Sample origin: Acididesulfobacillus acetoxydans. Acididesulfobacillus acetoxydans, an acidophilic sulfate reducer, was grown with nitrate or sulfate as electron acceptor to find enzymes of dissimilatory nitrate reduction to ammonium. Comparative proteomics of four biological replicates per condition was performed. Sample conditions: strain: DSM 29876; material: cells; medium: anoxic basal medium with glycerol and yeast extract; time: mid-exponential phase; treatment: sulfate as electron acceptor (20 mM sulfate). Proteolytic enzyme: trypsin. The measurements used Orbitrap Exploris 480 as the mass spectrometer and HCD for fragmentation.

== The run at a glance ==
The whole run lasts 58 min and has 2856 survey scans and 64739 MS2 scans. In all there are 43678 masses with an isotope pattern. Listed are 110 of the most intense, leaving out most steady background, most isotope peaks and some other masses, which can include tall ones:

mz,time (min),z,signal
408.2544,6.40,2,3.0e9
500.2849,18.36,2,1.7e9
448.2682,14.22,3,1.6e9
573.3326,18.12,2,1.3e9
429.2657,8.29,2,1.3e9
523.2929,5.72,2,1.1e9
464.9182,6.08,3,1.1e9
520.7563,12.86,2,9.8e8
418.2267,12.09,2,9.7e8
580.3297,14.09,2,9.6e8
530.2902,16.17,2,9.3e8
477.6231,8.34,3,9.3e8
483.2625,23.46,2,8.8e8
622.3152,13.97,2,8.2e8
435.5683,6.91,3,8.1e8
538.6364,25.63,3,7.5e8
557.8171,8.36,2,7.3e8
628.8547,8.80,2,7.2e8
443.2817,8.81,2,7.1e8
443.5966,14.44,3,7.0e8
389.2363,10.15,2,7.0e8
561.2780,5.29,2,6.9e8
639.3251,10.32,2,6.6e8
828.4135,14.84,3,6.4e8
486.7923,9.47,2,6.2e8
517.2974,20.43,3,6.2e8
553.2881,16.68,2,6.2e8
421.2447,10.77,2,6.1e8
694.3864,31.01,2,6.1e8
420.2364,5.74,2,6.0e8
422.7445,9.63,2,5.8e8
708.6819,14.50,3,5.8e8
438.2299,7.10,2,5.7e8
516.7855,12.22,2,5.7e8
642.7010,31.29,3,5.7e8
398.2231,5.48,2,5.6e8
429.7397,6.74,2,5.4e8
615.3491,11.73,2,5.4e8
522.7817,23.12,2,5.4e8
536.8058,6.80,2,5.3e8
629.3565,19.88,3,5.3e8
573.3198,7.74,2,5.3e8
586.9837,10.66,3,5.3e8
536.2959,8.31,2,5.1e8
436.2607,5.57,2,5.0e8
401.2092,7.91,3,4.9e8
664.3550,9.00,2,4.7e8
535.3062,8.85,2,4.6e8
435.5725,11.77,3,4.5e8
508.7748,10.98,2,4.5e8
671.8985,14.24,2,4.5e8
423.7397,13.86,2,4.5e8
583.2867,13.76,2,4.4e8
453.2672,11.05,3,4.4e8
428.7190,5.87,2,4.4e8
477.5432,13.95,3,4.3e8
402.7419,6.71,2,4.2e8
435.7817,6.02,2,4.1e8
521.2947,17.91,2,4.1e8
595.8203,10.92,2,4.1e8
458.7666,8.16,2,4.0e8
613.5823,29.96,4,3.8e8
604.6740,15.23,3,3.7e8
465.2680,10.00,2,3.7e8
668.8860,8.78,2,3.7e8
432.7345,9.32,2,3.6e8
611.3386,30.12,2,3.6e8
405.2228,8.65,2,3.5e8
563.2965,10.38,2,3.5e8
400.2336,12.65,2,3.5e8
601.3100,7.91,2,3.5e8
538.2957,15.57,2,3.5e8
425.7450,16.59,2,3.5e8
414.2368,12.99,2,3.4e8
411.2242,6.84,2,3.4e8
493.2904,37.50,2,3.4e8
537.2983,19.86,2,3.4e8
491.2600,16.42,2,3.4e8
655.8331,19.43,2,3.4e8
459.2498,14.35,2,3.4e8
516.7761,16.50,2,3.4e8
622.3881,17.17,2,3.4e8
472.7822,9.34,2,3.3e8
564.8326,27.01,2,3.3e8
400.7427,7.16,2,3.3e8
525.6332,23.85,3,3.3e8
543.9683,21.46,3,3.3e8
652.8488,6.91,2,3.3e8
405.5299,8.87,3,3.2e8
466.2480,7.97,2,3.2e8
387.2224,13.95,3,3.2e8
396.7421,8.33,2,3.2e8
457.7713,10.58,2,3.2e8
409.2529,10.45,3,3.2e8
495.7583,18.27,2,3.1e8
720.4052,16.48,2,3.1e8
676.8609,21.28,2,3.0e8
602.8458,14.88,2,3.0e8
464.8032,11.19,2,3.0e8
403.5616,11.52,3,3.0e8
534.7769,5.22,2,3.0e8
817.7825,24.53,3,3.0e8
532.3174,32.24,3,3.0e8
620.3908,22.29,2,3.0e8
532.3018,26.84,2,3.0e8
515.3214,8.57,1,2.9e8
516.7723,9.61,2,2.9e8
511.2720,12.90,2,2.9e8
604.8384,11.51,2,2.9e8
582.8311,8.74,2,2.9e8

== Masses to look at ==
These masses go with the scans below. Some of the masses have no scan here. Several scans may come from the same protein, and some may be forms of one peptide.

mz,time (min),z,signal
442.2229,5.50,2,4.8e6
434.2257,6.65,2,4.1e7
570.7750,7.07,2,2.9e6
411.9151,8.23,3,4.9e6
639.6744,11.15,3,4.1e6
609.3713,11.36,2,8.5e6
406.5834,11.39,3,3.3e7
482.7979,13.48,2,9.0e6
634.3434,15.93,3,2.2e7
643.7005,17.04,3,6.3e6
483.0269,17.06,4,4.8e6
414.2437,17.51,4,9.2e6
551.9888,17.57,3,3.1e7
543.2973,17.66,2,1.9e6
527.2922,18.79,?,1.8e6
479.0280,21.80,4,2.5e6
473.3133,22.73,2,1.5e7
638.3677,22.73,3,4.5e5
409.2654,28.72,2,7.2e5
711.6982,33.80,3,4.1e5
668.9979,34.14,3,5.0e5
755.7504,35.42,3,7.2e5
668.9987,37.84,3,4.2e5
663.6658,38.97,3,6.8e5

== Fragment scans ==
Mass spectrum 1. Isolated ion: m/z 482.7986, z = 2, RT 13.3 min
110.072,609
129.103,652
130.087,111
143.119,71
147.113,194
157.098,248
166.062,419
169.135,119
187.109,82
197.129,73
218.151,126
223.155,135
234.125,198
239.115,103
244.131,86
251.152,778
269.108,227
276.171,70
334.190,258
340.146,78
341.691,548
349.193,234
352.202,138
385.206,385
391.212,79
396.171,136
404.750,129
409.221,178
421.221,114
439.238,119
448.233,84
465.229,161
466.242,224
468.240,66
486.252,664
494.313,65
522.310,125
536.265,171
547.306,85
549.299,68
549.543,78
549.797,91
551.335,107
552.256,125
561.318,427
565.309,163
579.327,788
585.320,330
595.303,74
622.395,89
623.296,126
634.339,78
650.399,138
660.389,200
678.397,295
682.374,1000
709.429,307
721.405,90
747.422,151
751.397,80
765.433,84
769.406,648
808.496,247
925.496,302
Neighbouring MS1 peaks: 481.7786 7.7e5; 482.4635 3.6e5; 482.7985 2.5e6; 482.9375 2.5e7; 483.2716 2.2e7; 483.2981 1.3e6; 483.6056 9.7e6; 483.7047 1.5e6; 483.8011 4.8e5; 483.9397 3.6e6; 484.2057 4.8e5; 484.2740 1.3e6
Peptide matches:
* GVVSFTVKK (90%)
Ion assignments:
mz,ion
129.103,a2
709.429,y6
157.098,b2
808.496,y7
147.113,y1
404.750,y7++
130.087,y1-NH3
622.395,y5
Probable second peptide in the scan: IHTGIGVSPVHMAK [z=3] - y2 218.151, b2 251.152, y3 349.193, b3 352.202, b4 409.221, y4 486.252, b5 522.310, b6 579.327, y5 585.320, b7 678.397, y6 682.374, b8 765.433, y7 769.406, y9 925.496

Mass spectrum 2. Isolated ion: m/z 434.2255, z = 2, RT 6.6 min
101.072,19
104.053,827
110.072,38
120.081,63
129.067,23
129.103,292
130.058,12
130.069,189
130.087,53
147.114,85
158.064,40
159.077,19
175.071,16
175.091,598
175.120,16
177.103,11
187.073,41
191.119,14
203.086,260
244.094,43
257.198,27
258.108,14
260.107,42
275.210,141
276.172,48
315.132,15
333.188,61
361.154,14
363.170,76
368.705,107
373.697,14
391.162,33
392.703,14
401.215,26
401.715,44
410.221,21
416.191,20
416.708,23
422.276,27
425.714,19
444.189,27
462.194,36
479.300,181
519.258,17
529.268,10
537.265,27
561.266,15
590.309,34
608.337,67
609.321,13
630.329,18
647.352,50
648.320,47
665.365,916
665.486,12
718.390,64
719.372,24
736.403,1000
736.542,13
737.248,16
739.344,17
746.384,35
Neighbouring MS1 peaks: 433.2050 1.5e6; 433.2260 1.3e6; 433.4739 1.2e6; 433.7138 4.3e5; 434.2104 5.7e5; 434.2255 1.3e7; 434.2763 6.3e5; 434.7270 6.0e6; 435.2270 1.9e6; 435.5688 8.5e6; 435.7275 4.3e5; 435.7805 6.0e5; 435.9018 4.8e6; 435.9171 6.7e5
Peptide matches:
* MAGEGFKK (99%)
Ion assignments:
mz,ion
736.403,y7
665.365,y6
104.053,imm. M
175.091,a2
129.103,y1-H2O
203.086,b2
479.300,y4
275.210,y2
368.705,y7++
147.114,y1
608.337,y5
718.390,y7-H2O
120.081,imm. F
333.188,y6++
130.087,y1-NH3
647.352,y6-H2O
276.172,int. FK
244.094,int. GEG
260.107,b3
187.073,int. GE
391.162,int. GEGF
257.198,y2-H2O
422.276,y3
719.372,y7-NH3
129.067,int. AG
101.072,int. AG-CO
159.077,int. GE-CO
425.714,prec-NH3++
315.132,int. AGEG
258.108,int. AGE

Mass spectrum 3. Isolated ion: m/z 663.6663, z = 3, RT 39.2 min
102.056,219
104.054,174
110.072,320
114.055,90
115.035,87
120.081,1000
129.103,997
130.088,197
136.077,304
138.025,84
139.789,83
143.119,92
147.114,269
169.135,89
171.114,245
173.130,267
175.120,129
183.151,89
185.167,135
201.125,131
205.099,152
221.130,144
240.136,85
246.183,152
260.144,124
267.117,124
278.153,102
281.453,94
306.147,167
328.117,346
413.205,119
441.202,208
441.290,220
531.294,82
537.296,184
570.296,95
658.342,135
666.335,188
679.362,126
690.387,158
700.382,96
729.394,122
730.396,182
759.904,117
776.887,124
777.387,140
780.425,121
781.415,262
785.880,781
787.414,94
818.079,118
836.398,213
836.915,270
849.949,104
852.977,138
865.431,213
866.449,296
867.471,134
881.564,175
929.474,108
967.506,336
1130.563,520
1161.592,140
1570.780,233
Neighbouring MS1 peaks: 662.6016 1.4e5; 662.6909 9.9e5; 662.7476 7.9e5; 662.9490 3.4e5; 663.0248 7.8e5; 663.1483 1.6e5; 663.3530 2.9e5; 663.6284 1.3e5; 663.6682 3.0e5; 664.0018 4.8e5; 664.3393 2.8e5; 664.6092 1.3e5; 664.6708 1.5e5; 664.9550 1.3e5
Peptide matches:
* IGFTPDDIYTSLEMKMK (99%)
Ion assignments:
mz,ion
120.081,imm. F
129.103,y1-H2O
785.880,y13++
1130.563,y9
328.117,int. PDD
967.506,y8
136.077,imm. Y
866.449,y7
147.114,y1
173.130,int. SL-CO
171.114,b2
1570.780,y13
102.056,imm. E
836.398,y14++
441.202,int. PDDI
130.088,y1-NH3
666.335,y5
537.296,y4
104.054,imm. M
306.147,int. GFT
205.099,int. GF
777.387,y13-H2O++ M+1
201.125,int. SL
260.144,y2-H2O
776.887,y13-H2O++
278.153,y2
143.119,a2

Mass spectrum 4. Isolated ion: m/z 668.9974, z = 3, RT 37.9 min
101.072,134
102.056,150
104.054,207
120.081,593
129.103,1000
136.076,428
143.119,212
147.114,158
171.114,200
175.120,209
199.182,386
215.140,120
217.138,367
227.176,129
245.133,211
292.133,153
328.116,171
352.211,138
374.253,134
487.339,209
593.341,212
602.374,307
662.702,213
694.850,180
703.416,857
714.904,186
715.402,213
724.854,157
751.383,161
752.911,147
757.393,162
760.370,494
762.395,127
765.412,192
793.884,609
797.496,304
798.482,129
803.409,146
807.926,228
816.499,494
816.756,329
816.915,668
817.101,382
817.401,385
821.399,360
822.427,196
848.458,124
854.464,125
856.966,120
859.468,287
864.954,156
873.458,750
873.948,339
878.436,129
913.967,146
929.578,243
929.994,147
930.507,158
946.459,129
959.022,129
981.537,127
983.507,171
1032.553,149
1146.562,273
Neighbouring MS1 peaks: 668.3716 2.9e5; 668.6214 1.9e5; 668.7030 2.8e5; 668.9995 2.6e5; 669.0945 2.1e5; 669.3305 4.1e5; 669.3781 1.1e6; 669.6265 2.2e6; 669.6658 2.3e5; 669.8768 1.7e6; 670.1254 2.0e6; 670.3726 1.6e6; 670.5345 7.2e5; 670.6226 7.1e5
Compared with scan 3, this peptide measures about 15.99 Da heavier. Recurring here: scan 3's b2 and y1. Moved by the same mass, divided by the ion's charge: scan 3's y8 to 983.507, y9 to 1146.562, y13++ to 793.884.
Peptide matches:
* IGFTPDDIYTSLEM(ox)KMK (65%)
* IGFTPDDIYTSLEMKM(ox)K (25%)
Too few site-determining ions to place the modification firmly.
Ion assignments (top candidate):
mz,ion
129.103,y1-H2O
793.884,y13++
120.081,imm. F
136.076,imm. Y
1146.562,y9
143.119,a2
104.054,imm. M
171.114,b2
983.507,y8
147.114,y1
102.056,imm. E
946.459,y16++
Probable second peptide in the scan: MLMTKDDLTRDQALLLLTDLAKR [z=4] - y1 175.120, b2 245.133, y3 374.253, y4 487.339, y6 703.416, y7 816.499

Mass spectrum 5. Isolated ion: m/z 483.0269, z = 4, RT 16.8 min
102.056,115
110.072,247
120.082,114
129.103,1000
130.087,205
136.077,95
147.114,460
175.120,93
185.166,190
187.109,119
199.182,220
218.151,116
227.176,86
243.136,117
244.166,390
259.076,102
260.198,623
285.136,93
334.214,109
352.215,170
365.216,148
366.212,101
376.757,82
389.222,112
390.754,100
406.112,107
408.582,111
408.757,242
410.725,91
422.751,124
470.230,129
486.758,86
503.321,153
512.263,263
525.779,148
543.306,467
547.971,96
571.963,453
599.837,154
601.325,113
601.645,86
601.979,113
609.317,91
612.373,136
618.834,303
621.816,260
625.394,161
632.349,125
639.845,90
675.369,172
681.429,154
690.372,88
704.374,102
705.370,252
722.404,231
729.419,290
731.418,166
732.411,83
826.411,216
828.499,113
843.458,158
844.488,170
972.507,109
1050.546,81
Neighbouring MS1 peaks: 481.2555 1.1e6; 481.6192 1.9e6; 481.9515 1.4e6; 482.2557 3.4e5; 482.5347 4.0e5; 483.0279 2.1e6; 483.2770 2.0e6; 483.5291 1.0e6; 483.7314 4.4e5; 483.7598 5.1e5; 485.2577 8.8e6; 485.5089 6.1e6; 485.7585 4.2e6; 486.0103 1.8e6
Peptide matches:
* M(ox)KIKDVIIENPEKDLK (99%)
Ion assignments:
mz,ion
129.103,y1-H2O
260.198,y2
543.306,y9++
147.114,y1
729.419,y6
705.370,b12-NH3++
130.087,y1-NH3
844.488,b7
731.418,b6
843.458,y7
599.837,y10++
503.321,y4
365.216,y6++
470.230,int. PEKD
632.349,b5
422.751,b7++
102.056,imm. E
389.222,b3
972.507,y8
366.212,b6++
486.758,y8++
Probable second peptide in the scan: HFLNPLPK [z=2] - y2 244.166, b2 285.136, b4 512.263, b5 609.317, y6 681.429, b6 722.404, y7 828.499

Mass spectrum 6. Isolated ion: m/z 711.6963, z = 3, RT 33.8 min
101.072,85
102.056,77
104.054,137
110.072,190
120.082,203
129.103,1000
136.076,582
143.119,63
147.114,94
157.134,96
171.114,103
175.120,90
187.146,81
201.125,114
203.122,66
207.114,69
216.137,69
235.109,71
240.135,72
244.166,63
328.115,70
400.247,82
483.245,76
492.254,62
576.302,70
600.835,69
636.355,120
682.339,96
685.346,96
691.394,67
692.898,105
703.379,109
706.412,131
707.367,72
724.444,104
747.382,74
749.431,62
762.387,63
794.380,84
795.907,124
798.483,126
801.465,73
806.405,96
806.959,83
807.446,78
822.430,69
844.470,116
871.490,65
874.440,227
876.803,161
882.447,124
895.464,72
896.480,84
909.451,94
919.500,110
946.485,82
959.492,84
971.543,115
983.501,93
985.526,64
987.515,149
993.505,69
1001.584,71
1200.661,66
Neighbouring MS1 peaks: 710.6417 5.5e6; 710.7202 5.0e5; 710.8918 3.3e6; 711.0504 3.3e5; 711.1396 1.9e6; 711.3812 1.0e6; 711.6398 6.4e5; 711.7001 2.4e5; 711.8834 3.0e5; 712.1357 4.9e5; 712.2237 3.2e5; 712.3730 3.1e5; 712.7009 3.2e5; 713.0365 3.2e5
Peptide matches:
* KIGFTPDDIYTSLEM(ox)KMK (50%)
* KIGFTPDDIYTSLEMKM(ox)K (40%)
Too few site-determining ions to place the modification firmly.
Ion assignments (top candidate):
mz,ion
129.103,y1-H2O
136.076,imm. Y
874.440,b8
120.082,imm. F
987.515,b9
104.054,imm. M
882.447,y7
919.500,y8-CH4SO
682.339,y5
147.114,y1
983.501,y8
102.056,imm. E
483.245,y8-H2O++
328.115,int. PDD
492.254,y8++

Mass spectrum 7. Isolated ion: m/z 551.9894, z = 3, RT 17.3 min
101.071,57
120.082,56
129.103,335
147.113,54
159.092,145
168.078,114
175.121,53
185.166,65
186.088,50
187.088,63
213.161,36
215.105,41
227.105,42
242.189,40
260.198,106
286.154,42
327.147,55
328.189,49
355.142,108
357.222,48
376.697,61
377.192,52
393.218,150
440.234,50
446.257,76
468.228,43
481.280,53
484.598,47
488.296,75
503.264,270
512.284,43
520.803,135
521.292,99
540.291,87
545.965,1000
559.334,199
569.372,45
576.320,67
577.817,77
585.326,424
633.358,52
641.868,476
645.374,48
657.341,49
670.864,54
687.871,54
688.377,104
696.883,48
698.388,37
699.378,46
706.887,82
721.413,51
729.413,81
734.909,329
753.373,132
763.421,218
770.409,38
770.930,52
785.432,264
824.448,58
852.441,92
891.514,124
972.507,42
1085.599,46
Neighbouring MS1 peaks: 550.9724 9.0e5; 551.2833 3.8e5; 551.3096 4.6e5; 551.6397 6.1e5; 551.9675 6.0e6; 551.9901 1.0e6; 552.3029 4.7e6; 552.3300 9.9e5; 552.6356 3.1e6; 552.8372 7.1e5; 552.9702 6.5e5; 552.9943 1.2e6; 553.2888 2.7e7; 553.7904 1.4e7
Compared with scan 5, the neutral mass is about 275.13 Da lighter. The peaks in common include that scan's y1, y2, y6 and y8.
Peptide matches:
* IKDVIIENPEKDLK (90%)
Ion assignments:
mz,ion
129.103,y1-H2O
260.198,y2
706.887,y12++
729.413,y6
576.320,b10++
147.113,y1
770.930,y13++
1085.599,y9
569.372,b5
972.507,y8
242.189,b2
Probable second peptide in the scan: QGWLERVPEAANRK [z=3] - b2 186.088, y4 488.296, y5 559.334, y6 688.377, y7 785.432

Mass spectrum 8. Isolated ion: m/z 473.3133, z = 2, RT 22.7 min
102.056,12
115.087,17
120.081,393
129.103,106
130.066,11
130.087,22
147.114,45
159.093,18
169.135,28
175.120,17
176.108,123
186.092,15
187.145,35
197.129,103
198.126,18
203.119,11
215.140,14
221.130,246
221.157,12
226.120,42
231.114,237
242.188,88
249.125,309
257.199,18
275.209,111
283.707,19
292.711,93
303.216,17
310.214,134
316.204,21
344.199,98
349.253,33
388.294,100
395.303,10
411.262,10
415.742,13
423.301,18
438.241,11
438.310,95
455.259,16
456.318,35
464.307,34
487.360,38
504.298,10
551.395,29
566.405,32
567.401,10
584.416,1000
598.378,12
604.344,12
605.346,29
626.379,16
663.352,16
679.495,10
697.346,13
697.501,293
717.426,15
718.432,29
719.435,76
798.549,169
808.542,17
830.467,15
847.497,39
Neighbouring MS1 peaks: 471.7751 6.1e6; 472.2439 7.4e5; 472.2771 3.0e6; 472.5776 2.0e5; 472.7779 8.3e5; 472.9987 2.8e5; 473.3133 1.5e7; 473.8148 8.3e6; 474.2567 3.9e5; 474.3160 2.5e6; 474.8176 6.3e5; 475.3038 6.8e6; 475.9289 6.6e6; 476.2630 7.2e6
Peptide matches:
* FTIPVLKK (99%)
Ion assignments:
mz,ion
584.416,y5
120.081,imm. F
249.125,b2
697.501,y6
221.130,a2
231.114,b2-H2O
798.549,y7
310.214,int. IPV
275.209,y2
129.103,y1-H2O
197.129,int. PV
388.294,y3
344.199,b3-H2O
438.310,int. PVLK
292.711,y5++
242.188,int. LK
147.114,y1
487.360,y4
187.145,int. TI-CO
464.307,prec-H2O++
349.253,y6++
169.135,int. PV-CO
130.087,y1-NH3
423.301,int. IPVL
257.199,y2-H2O
215.140,int. TI
411.262,int. TIPV

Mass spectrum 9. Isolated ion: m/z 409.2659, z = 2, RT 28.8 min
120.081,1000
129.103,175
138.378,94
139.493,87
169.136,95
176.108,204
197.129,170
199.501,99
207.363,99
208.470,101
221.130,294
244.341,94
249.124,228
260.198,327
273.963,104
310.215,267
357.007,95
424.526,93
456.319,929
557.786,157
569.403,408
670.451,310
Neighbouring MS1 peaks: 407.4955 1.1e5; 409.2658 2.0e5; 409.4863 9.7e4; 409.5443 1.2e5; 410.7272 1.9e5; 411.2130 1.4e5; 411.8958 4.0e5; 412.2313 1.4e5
Against scan 8, this peptide measures about 128.09 Da lighter. Recurring here: scan 8's b2. Moved by the same mass: scan 8's y3 to 260.198 (y2 here), y5 to 456.319 (y4 here), y6 to 569.403 (y5 here), y7 to 670.451 (y6 here).
Peptide matches:
* FTIPVLK (99%)
Ion assignments:
mz,ion
120.081,imm. F
456.319,y4
569.403,y5
260.198,y2
670.451,y6
221.130,a2
310.215,int. IPV
249.124,b2
129.103,y1-H2O
197.129,int. PV
169.136,int. PV-CO

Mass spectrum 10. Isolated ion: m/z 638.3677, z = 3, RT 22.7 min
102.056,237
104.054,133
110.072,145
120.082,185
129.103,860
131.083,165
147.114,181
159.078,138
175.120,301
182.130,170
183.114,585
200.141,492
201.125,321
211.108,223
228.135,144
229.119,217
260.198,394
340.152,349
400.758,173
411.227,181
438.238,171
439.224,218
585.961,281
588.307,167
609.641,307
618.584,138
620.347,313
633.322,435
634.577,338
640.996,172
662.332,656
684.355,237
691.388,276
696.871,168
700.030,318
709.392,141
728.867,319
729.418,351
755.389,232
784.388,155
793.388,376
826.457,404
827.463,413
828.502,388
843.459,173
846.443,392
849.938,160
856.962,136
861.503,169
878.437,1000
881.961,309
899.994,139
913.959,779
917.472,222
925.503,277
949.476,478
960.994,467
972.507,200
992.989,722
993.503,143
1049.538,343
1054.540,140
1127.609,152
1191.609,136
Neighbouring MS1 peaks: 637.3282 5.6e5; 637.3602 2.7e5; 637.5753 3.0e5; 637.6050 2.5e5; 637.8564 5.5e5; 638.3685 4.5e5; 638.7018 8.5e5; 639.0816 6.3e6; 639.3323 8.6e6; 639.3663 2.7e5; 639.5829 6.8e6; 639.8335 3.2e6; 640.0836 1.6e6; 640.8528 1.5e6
Compared with scan 5, the neutral mass is about 16.00 Da lighter. The peaks in common include scan 5's y1, y2, y6, y7 and y8. Shifted by that mass: that scan's b7 to 828.502.
Peptide matches:
* MKIKDVIIENPEKDLK (90%)
Ion assignments:
mz,ion
129.103,y1-H2O
827.463,b14++
260.198,y2
828.502,b7
729.418,y6
102.056,imm. E
972.507,y8
147.114,y1
843.459,y7
104.054,imm. M
Probable second peptide in the scan: QVEVLSAAGLEHQHEGLASM(ox)FKR [z=4] - y1 175.120, b2 228.135, y5 684.355, y6 755.389, y8 925.503, y9 1054.540, y10 1191.609

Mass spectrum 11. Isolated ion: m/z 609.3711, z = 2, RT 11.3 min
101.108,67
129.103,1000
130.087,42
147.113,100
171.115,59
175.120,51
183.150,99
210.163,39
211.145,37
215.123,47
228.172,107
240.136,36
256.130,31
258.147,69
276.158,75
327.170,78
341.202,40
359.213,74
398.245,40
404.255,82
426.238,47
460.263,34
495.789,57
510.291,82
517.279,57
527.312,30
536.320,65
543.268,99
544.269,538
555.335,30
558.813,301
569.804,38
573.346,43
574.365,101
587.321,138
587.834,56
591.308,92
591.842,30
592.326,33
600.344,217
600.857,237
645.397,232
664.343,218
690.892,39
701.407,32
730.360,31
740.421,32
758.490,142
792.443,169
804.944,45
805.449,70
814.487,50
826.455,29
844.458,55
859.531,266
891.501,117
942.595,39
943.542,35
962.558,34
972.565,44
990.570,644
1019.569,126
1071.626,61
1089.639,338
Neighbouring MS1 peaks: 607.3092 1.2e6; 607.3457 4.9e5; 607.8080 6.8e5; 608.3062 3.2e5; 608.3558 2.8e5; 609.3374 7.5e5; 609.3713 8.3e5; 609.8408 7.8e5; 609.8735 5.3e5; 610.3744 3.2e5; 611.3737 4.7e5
Peptide matches:
* KVMTIAGLKEK (99%)
Ion assignments:
mz,ion
129.103,y1-H2O
990.570,y9
1089.639,y10
859.531,y8
600.857,prec-NH3++
645.397,y6
758.490,y7
228.172,b2
574.365,y5
147.113,y1
404.255,y3
276.158,y2
359.213,b3
258.147,y2-H2O
101.108,a1
536.320,b10++
1071.626,b10
171.115,int. GL
495.789,y9++
814.487,b8
972.565,y9-H2O
573.346,b5
130.087,y1-NH3
341.202,b3-H2O
942.595,b9
210.163,b2-H2O
211.145,b2-NH3
460.263,b4
701.407,b7
527.312,b10-H2O++
555.335,b5-H2O
Probable second peptide in the scan: TPGAVKFTGPSR [z=2] - y1 175.120, b3 256.130, b4 327.170, b5 426.238, y5 517.279, y6 664.343, y7 792.443, y10 1019.569

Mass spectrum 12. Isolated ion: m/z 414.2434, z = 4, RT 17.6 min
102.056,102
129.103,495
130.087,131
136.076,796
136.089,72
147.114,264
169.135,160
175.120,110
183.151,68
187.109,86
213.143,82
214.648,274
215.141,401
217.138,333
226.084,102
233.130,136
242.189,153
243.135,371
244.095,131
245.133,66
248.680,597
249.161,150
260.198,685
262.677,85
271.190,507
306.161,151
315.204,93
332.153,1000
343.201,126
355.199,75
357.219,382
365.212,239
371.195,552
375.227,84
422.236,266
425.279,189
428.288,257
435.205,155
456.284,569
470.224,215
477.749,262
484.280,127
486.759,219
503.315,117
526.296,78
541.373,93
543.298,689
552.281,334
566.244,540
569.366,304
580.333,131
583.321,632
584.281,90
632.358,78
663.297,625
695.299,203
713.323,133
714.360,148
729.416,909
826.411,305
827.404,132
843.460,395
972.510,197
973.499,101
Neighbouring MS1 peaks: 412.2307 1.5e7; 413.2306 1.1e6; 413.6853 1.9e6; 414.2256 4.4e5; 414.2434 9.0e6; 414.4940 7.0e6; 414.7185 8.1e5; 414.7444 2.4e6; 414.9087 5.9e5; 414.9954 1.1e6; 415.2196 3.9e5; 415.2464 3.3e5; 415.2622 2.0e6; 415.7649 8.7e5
The same neutral mass as scan 7, in a different charge state and at about the same time. Recurring here: scan 7's b2, b5, y1, y2, y6 and y8.
Peptide matches:
* IKDVIIENPEKDLK (99%)
Ion assignments:
mz,ion
729.416,y6
543.298,y9++
260.198,y2
456.284,b4
129.103,y1-H2O
843.460,y7
357.219,b3
569.366,b5
422.236,y7++
147.114,y1
477.749,y8-H2O++
428.288,a4
365.212,y6++
486.759,y8++
470.224,int. PEKD
972.510,y8
242.189,b2
130.087,y1-NH3
343.201,int. KDV
503.315,y4
102.056,imm. E
541.373,a5
375.227,y3
632.358,y5
355.199,int. PEK

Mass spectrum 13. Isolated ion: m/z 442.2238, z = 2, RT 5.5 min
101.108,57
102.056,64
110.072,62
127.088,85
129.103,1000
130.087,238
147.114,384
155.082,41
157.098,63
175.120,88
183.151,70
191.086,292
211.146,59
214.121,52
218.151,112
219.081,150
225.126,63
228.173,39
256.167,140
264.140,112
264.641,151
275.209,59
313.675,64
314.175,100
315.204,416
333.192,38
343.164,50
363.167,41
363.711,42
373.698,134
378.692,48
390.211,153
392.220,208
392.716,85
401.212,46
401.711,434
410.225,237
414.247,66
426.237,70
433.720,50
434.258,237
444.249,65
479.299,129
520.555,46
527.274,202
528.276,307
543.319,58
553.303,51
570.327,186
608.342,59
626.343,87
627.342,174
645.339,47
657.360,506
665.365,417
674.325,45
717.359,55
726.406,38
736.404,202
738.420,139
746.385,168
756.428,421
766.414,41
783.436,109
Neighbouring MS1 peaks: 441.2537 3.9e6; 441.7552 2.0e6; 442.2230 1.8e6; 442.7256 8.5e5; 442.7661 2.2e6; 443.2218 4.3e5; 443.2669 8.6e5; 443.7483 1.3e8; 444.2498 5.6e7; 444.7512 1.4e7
Relative to scan 2, the neutral mass is about 16.00 Da heavier. The peaks in common include that scan's y1, y2, y4, y5, y6 and y7. Moved by the same mass: scan 2's b2 to 219.081.
Peptide matches:
* M(ox)AGEGFKK (99%)
Ion assignments:
mz,ion
129.103,y1-H2O
665.365,y6
147.114,y1
191.086,a2
130.087,y1-NH3
410.225,prec-CH4SO++
736.404,y7
219.081,b2
479.299,y4
102.056,imm. E
275.209,y2
608.342,y5
101.108,imm. K
155.082,b2-CH4SO
333.192,int. GFK
Probable second peptide in the scan: VGVVHSGAR [z=2] - b2 157.098, y1 175.120, b3 256.167, y4 390.211, y5 527.274, y6 626.343

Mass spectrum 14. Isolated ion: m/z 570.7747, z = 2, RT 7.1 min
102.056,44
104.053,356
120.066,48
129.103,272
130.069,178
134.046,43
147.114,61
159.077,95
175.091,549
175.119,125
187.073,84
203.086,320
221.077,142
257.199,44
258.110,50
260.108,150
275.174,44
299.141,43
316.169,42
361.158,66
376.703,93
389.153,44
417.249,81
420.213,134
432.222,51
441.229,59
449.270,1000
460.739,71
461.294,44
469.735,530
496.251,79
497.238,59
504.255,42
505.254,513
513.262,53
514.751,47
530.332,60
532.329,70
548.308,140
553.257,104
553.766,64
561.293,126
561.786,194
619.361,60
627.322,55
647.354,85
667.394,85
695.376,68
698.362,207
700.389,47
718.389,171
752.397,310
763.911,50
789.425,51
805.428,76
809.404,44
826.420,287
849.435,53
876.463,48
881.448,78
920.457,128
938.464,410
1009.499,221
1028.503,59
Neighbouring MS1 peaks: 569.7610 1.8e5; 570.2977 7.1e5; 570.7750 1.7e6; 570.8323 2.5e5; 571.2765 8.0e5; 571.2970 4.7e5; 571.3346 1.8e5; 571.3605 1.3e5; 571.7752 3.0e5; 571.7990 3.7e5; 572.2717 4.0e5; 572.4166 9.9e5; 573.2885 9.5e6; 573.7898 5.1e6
Against scan 2, the neutral mass is about 273.10 Da heavier. Shared peaks include scan 2's b2 and b3. Shifted by that mass: that scan's y1 to 420.213 (y4 here), y2 to 548.308 (y5 here), y3 to 695.376 (y6 here), y4 to 752.397 (y7 here), y5 to 881.448 (y8 here).
Peptide matches:
* MAGEGFKKASD (99%)
Ion assignments:
mz,ion
175.091,a2
469.735,y9++
505.254,y10++
938.464,y9
104.053,imm. M
203.086,b2
752.397,y7
1009.499,y10
260.108,b3
221.077,y2
548.308,y5
420.213,y4
159.077,int. AS
376.703,y7++
496.251,y10-H2O++
881.448,y8
460.739,b9++
695.376,y6
361.158,a4
441.229,y8++
849.435,b8
432.222,y8-H2O++
389.153,b4
102.056,imm. E
257.199,int. KK
134.046,y1
504.255,b10++
Probable second peptide in the scan: EGASQHLAAGAK [z=2] - y1 147.114, b2 187.073, b3 258.110, y3 275.174, y5 417.249, y6 530.332, y7 667.394

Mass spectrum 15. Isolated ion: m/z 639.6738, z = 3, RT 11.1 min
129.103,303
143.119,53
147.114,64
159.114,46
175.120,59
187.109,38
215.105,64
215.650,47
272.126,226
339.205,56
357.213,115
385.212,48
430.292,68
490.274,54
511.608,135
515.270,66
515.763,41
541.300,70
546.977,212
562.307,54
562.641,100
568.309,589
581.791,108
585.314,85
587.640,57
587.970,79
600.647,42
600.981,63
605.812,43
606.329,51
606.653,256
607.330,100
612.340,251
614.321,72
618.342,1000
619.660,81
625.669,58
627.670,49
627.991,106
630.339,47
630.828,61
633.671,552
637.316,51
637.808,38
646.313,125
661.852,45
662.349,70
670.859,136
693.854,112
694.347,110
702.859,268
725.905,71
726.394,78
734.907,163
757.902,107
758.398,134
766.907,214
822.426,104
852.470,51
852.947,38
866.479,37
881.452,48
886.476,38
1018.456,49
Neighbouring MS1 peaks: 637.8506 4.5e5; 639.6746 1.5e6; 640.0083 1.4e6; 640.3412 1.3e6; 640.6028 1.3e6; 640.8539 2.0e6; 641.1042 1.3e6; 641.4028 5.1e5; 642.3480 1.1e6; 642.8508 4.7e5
Peptide matches:
* VDGIKLEGGREM(ox)ADRVR (99%)
Ion assignments:
mz,ion
618.342,prec-CH4SO+++
568.309,y15+++
633.671,prec-H2O+++
702.859,y12++
606.653,y16+++
272.126,b3
766.907,y13++
734.907,y13-CH4SO++
670.859,y12-CH4SO++
758.398,y13-NH3++
646.313,y11++
357.213,a4
693.854,y12-H2O++
694.347,y12-NH3++
581.791,y10++
757.902,y13-H2O++
822.426,b15++
614.321,y11-CH4SO++
430.292,y3
215.105,b2
175.120,y1
637.316,y11-H2O++
385.212,b4
215.650,y3++
515.763,y8-H2O++
187.109,a2
637.808,y11-NH3++

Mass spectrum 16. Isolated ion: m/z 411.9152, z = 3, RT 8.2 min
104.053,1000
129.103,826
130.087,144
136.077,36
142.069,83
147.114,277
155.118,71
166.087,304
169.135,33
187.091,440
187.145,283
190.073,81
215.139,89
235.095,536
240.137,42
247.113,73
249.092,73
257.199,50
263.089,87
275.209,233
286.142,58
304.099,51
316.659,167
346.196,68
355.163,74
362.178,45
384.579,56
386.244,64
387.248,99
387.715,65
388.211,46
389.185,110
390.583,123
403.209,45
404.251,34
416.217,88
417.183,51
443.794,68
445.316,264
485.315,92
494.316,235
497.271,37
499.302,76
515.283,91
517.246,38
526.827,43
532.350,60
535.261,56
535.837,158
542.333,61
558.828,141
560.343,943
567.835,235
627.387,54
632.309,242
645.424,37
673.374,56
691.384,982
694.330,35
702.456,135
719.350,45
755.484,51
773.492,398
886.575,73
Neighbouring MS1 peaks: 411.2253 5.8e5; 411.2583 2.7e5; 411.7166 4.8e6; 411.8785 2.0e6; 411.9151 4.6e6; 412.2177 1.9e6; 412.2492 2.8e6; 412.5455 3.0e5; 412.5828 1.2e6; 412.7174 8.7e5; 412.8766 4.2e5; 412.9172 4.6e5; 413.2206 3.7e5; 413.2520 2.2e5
Peptide matches:
* VM(ox)TIAGLKEKK (99%)
Ion assignments:
mz,ion
104.053,imm. M
129.103,y1-H2O
773.492,y7
147.114,y1
567.835,y10++
494.316,y9++
275.209,y2
535.837,y10-CH4SO++
130.087,y1-NH3
558.828,y10-H2O++
702.456,y6
390.583,prec-CH4SO+++
387.248,y7++
485.315,y9-H2O++
886.575,y8
247.113,b2
443.794,y8++
386.244,y3-H2O
532.350,y4
755.484,y7-H2O
257.199,y2-H2O
362.178,int. M(ox)TI
645.424,y5
404.251,y3
Probable second peptide in the scan: DKTAVSPEQMK [z=3] - b4 416.217, b5 515.283, y4 535.261, y5 632.309

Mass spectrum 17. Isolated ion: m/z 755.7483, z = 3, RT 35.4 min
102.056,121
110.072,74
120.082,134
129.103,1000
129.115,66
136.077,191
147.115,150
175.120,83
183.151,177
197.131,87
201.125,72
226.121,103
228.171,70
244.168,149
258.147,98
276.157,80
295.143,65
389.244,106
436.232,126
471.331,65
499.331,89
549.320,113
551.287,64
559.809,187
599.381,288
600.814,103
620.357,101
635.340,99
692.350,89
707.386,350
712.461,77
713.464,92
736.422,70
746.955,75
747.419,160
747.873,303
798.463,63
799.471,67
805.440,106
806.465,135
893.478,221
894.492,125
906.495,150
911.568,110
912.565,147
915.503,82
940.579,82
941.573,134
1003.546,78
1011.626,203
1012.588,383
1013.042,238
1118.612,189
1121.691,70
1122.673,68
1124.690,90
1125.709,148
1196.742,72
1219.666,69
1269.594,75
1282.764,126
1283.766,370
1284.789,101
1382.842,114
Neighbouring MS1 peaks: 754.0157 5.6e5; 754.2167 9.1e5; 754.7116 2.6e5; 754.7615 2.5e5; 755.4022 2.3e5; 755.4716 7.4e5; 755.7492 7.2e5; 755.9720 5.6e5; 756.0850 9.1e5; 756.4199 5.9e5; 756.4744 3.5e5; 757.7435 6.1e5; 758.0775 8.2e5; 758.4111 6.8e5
Peptide matches:
* AGIPVMGHIGLTPQSVSALGGFR (90%)
Ion assignments:
mz,ion
707.386,y7
893.478,y9
1118.612,y11
559.809,y11++
906.495,b19-H2O++
806.465,y8
120.082,imm. F
436.232,y4
549.320,y5
620.357,y6
635.340,int. PVMGHI
258.147,int. VSA
175.120,y1
915.503,b19++
1003.546,y10-H2O
110.072,imm. H
1219.666,y12
129.115,imm. R
551.287,y11-NH3++

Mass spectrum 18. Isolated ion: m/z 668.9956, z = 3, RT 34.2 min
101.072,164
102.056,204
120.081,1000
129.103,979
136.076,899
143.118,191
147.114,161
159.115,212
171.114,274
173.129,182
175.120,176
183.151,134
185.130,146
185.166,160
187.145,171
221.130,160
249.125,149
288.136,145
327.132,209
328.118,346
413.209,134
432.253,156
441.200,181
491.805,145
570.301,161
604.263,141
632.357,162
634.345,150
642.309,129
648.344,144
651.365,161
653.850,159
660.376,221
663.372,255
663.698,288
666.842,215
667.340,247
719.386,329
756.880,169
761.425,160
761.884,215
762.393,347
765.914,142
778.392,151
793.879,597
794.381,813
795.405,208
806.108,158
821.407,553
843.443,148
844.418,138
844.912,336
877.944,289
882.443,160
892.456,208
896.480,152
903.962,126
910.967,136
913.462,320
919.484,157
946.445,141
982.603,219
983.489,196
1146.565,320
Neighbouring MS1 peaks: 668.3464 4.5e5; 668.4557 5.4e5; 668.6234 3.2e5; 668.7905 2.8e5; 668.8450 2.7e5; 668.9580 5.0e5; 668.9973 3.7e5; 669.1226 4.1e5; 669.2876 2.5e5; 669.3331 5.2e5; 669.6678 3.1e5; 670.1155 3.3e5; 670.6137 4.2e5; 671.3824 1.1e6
Relative to scan 3, the neutral mass is about 15.99 Da heavier. Shared peaks include that scan's b2 and y1. Moved by the same mass, divided by the ion's charge: scan 3's y7 to 882.443, y8 to 983.489, y9 to 1146.565, y13++ to 793.879.
Peptide matches:
* IGFTPDDIYTSLEM(ox)KMK (75%)
* IGFTPDDIYTSLEMKM(ox)K (25%)
Too few site-determining ions to place the modification firmly.
Ion assignments (top candidate):
mz,ion
120.081,imm. F
129.103,y1-H2O
136.076,imm. Y
794.381,y13++ M+1
793.879,y13++
1146.565,y9
171.114,b2
761.884,y13-CH4SO++
795.405,y6
102.056,imm. E
983.489,y8
143.118,a2
441.200,int. PDDI
147.114,y1
882.443,y7
778.392,y6-NH3
946.445,y16++
604.263,int. PDDIY

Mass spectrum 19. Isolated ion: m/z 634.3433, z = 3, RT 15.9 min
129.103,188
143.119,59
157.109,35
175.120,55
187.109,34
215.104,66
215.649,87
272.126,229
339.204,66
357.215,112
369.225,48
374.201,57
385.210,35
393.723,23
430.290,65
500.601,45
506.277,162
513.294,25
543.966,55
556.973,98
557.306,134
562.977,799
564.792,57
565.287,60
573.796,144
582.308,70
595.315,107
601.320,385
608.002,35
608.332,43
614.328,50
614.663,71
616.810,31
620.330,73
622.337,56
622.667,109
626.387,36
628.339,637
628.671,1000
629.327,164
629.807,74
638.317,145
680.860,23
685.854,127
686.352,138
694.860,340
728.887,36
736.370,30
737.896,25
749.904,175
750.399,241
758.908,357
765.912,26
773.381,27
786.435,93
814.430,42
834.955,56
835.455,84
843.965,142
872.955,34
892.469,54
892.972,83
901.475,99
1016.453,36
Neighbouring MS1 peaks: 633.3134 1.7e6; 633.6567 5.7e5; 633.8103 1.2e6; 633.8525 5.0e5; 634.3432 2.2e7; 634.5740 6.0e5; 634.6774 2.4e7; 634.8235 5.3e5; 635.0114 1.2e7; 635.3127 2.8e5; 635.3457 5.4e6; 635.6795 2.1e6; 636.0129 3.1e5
Compared with scan 15, this peptide measures about 15.99 Da lighter. Recurring here: scan 15's b2, b3, b4, y1, y3 and y3++. Shifted by that mass, divided by the ion's charge: that scan's y10++ to 573.796, y11++ to 638.317, y12++ to 694.860, y13++ to 758.908, y15+++ to 562.977.
Peptide matches:
* VDGIKLEGGREMADRVR (99%)
Ion assignments:
mz,ion
628.671,prec-NH3+++
562.977,y15+++
628.339,prec-H2O+++
601.320,y16+++
758.908,y13++
694.860,y12++
750.399,y13-NH3++
272.126,b3
749.904,y13-H2O++
638.317,y11++
573.796,y10++
843.965,y15++
686.352,y12-NH3++
685.854,y12-H2O++
357.215,a4
901.475,y16++
215.649,y3++
835.455,y15-NH3++
892.972,y16-H2O++ M+1
629.807,y11-NH3++
215.104,b2
430.290,y3
565.287,y10-NH3++
374.201,y6++
564.792,y10-H2O++
834.955,y15-H2O++
175.120,y1
543.966,y14+++
892.469,y16-H2O++
626.387,b6
385.210,b4
157.109,y1-H2O
187.109,a2
736.370,b14++

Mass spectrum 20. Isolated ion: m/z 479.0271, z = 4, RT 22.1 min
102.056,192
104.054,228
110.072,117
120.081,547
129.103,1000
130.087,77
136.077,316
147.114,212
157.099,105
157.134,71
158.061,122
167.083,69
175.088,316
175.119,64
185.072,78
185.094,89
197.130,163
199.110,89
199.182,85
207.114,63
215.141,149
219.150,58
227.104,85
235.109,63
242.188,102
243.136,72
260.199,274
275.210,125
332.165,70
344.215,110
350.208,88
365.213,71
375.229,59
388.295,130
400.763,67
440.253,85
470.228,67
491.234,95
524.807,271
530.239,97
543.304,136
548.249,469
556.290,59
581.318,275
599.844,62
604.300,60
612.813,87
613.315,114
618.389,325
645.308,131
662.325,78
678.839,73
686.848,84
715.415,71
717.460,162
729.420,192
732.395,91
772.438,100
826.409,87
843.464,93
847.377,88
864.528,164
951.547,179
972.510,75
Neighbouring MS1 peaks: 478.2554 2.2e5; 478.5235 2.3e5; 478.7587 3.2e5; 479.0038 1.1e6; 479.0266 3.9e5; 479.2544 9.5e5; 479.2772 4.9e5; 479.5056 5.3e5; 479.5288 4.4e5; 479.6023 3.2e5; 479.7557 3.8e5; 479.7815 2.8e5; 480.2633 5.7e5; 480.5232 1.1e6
Same neutral mass as scan 10, in a different charge state. The peaks in common include scan 10's y1, y2, y6, y7 and y8.
Peptide matches:
* MKIKDVIIENPEKDLK (99%)
Ion assignments:
mz,ion
129.103,y1-H2O
260.199,y2
104.054,imm. M
147.114,y1
102.056,imm. E
729.420,y6
543.304,y9++
242.188,y2-H2O
843.464,y7
130.087,y1-NH3
972.510,y8
715.415,b6
365.213,y6++
599.844,y10++
375.229,y3

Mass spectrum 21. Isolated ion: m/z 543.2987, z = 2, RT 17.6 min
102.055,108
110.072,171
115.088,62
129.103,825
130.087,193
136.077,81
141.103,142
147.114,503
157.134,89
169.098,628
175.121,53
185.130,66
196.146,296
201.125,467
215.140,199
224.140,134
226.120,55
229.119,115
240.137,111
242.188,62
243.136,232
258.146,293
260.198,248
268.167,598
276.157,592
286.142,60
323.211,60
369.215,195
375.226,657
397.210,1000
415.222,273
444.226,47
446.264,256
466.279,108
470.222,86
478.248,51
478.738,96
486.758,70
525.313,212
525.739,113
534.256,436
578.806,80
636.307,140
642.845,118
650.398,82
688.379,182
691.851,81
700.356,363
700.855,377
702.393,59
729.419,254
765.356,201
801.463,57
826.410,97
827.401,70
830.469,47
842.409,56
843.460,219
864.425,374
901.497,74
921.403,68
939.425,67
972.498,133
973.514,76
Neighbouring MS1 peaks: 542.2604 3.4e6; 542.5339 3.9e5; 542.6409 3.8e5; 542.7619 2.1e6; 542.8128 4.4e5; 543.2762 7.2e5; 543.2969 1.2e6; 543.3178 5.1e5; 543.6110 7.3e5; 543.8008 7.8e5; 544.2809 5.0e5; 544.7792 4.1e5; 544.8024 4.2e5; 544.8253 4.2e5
Compared with scan 12, the neutral mass is about 568.36 Da lighter. Shared peaks include that scan's y1, y2, y3, y6, y7, y8 and y8++.
Peptide matches:
* IENPEKDLK (99%)
Ion assignments:
mz,ion
129.103,y1-H2O
375.226,y3
147.114,y1
729.419,y6
260.198,y2
243.136,b2
843.460,y7
215.140,a2
130.087,y1-NH3
972.498,y8
102.055,imm. E
486.758,y8++
242.188,y2-H2O
478.248,y8-NH3++

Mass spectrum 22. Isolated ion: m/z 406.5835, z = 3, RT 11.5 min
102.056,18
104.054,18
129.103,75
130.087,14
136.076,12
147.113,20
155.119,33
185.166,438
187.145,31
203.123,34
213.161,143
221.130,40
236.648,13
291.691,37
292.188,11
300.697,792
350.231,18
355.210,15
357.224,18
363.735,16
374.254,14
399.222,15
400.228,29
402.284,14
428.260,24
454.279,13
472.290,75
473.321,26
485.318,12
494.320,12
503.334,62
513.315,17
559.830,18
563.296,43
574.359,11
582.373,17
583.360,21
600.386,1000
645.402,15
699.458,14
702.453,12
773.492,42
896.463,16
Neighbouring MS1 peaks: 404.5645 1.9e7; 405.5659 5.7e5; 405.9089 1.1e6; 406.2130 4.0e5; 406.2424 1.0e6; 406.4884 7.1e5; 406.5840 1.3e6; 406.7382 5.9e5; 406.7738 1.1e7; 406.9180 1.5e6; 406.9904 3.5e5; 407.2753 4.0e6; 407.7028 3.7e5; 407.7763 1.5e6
Relative to scan 16, the neutral mass is about 16.00 Da lighter. Shared peaks include that scan's y1, y6, y7 and y9++. Moved by the same mass, divided by the ion's charge: that scan's y10++ to 559.830.
Peptide matches:
* VMTIAGLKEKK (90%)
Ion assignments:
mz,ion
129.103,y1-H2O
773.492,y7
203.123,a2
147.113,y1
102.056,imm. E
559.830,y10++
104.054,imm. M
130.087,y1-NH3
702.453,y6
494.320,y9++

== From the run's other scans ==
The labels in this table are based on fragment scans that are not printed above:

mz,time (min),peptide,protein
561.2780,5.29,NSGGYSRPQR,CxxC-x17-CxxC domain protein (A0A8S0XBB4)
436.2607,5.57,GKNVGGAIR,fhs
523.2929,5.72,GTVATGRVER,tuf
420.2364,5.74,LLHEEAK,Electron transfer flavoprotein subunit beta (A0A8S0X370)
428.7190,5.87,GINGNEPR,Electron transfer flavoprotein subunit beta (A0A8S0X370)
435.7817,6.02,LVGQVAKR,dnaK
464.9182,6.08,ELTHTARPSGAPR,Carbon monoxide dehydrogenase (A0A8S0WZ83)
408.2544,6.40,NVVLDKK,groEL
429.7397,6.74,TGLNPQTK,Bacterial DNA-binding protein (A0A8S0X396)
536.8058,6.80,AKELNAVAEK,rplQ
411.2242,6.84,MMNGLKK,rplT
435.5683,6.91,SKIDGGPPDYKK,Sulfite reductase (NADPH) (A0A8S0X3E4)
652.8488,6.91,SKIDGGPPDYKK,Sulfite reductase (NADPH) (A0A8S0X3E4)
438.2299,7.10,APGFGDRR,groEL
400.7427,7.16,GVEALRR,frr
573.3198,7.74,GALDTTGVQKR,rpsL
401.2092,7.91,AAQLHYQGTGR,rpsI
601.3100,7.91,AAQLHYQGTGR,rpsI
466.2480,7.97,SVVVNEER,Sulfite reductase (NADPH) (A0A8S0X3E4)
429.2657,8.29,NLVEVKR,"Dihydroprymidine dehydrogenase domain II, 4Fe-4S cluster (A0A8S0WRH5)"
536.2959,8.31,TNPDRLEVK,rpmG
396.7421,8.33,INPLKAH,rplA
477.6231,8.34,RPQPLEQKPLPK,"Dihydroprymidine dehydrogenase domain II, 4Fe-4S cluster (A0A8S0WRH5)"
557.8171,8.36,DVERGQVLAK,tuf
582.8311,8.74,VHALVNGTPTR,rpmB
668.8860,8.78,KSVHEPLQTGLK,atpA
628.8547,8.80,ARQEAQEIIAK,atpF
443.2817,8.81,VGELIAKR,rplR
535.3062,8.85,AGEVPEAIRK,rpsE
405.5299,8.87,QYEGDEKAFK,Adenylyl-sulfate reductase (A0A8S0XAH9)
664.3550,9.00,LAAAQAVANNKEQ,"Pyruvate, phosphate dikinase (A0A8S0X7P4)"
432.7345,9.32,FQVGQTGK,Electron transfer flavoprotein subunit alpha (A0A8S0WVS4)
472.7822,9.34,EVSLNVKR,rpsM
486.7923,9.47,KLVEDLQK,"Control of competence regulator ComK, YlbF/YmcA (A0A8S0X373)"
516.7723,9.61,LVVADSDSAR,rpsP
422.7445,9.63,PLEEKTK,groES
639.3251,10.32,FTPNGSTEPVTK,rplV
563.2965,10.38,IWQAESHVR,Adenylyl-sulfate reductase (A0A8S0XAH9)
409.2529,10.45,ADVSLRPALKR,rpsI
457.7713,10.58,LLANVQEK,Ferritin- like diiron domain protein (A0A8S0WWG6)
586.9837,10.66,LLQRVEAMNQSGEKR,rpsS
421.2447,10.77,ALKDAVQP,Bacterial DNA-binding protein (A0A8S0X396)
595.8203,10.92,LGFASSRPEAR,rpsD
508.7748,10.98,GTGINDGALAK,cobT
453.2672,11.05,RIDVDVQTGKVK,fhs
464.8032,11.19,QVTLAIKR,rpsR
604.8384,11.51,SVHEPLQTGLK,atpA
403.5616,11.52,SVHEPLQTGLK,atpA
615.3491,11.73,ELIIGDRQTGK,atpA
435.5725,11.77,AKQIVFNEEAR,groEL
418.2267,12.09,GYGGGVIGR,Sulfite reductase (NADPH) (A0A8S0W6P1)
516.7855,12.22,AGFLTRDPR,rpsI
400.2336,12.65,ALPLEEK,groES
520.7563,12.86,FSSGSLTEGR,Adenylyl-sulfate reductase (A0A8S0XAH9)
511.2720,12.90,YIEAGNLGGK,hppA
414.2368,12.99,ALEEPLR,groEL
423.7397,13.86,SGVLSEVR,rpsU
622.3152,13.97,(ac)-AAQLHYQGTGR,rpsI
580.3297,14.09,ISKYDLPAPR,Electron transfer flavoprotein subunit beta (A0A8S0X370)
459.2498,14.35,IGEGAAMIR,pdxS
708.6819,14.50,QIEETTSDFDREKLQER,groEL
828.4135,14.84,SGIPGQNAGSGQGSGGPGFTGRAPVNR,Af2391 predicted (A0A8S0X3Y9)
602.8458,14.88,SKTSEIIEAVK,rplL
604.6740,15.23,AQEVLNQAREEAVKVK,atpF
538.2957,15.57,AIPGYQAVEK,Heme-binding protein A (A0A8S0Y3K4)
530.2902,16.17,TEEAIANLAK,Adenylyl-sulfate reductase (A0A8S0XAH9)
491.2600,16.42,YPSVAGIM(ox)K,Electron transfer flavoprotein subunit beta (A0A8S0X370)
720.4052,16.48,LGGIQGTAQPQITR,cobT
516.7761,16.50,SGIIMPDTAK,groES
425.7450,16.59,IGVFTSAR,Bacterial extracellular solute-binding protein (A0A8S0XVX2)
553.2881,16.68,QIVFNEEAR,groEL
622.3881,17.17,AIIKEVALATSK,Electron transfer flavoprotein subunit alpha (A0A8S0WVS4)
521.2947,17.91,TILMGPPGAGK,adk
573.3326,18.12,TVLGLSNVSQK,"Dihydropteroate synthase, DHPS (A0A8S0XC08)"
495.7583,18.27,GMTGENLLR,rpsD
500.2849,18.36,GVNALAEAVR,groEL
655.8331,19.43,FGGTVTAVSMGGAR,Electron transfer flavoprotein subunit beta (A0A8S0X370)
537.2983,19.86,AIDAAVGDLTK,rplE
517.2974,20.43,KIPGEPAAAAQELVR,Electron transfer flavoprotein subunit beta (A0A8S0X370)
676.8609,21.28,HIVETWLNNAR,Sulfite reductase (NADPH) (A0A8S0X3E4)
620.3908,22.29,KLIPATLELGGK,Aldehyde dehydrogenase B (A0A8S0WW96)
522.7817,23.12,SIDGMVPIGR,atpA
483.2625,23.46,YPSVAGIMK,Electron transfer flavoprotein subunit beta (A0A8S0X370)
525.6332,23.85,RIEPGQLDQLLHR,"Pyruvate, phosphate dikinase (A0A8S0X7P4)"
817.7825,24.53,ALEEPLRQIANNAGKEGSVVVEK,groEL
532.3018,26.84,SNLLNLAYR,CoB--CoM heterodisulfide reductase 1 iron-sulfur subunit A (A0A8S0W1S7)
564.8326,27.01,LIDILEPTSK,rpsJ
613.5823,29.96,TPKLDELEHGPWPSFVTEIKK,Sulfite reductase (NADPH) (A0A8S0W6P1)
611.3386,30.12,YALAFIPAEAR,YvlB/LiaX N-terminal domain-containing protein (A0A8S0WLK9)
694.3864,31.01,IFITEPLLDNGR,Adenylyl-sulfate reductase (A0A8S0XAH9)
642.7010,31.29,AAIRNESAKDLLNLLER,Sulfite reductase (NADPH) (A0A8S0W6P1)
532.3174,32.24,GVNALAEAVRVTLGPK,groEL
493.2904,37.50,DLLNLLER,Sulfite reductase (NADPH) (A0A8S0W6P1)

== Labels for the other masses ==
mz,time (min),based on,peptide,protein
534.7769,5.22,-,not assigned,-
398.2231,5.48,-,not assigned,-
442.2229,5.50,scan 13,M(ox)AGEGFKK,panB
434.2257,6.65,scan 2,MAGEGFKK,panB
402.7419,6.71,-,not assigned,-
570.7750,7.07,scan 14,MAGEGFKKASD,panB
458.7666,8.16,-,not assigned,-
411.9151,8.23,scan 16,VM(ox)TIAGLKEKK,panB
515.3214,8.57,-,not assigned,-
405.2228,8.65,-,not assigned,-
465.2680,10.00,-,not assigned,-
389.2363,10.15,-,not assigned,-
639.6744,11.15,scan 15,VDGIKLEGGREM(ox)ADRVR,panB
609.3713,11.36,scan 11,KVMTIAGLKEK,panB
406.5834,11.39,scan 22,VMTIAGLKEKK,panB
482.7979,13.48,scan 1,GVVSFTVKK,"Cytochrome-c3 hydrogenase, gamma subunit (A0A8S0X7G8)"
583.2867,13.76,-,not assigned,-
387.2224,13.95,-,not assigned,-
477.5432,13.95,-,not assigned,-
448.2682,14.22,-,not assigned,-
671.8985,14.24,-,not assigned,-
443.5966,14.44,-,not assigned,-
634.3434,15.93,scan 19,VDGIKLEGGREMADRVR,panB
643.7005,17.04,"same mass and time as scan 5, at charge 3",M(ox)KIKDVIIENPEKDLK,"Cytochrome-c3 hydrogenase, gamma subunit (A0A8S0X7G8)"
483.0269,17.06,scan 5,M(ox)KIKDVIIENPEKDLK,"Cytochrome-c3 hydrogenase, gamma subunit (A0A8S0X7G8)"
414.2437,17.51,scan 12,IKDVIIENPEKDLK,"Cytochrome-c3 hydrogenase, gamma subunit (A0A8S0X7G8)"
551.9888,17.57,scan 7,IKDVIIENPEKDLK,"Cytochrome-c3 hydrogenase, gamma subunit (A0A8S0X7G8)"
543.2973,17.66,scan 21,IENPEKDLK,"Cytochrome-c3 hydrogenase, gamma subunit (A0A8S0X7G8)"
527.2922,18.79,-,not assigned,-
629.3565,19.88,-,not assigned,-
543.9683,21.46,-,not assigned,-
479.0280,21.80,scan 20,MKIKDVIIENPEKDLK,"Cytochrome-c3 hydrogenase, gamma subunit (A0A8S0X7G8)"
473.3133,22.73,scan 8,FTIPVLKK,"Cytochrome-c3 hydrogenase, gamma subunit (A0A8S0X7G8)"
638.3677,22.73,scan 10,MKIKDVIIENPEKDLK,"Cytochrome-c3 hydrogenase, gamma subunit (A0A8S0X7G8)"
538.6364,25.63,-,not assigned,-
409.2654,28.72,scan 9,FTIPVLK,"Cytochrome-c3 hydrogenase, gamma subunit (A0A8S0X7G8)"
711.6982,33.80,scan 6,KIGFTPDDIYTSLEM(ox)KMK (site uncertain),"Cytochrome-c3 hydrogenase, gamma subunit (A0A8S0X7G8)"
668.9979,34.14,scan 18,IGFTPDDIYTSLEM(ox)KMK (site uncertain),"Cytochrome-c3 hydrogenase, gamma subunit (A0A8S0X7G8)"
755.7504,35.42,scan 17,AGIPVMGHIGLTPQSVSALGGFR,panB
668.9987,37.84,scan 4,IGFTPDDIYTSLEM(ox)KMK (site uncertain),"Cytochrome-c3 hydrogenase, gamma subunit (A0A8S0X7G8)"
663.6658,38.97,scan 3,IGFTPDDIYTSLEMKMK,"Cytochrome-c3 hydrogenase, gamma subunit (A0A8S0X7G8)"

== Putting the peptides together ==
- Scans 1, 3, 4, 5, 6, 7, 8, 9, 10, 12, 18, 20 and 21: 8 peptides of Cytochrome-c3 hydrogenase, gamma subunit (DEACI_4123, A0A8S0X7G8). These scans cover residues 22-37, 82-90 and 232-256 of its 291 residues.
- Scans 2, 11, 13, 14, 15, 16, 17, 19 and 22: 6 peptides of 3-methyl-2-oxobutanoate hydroxymethyltransferase (panB, A0A8S0VW86). These scans cover residues 12-23, 120-136, 141-163 and 289-299 of its 299 residues.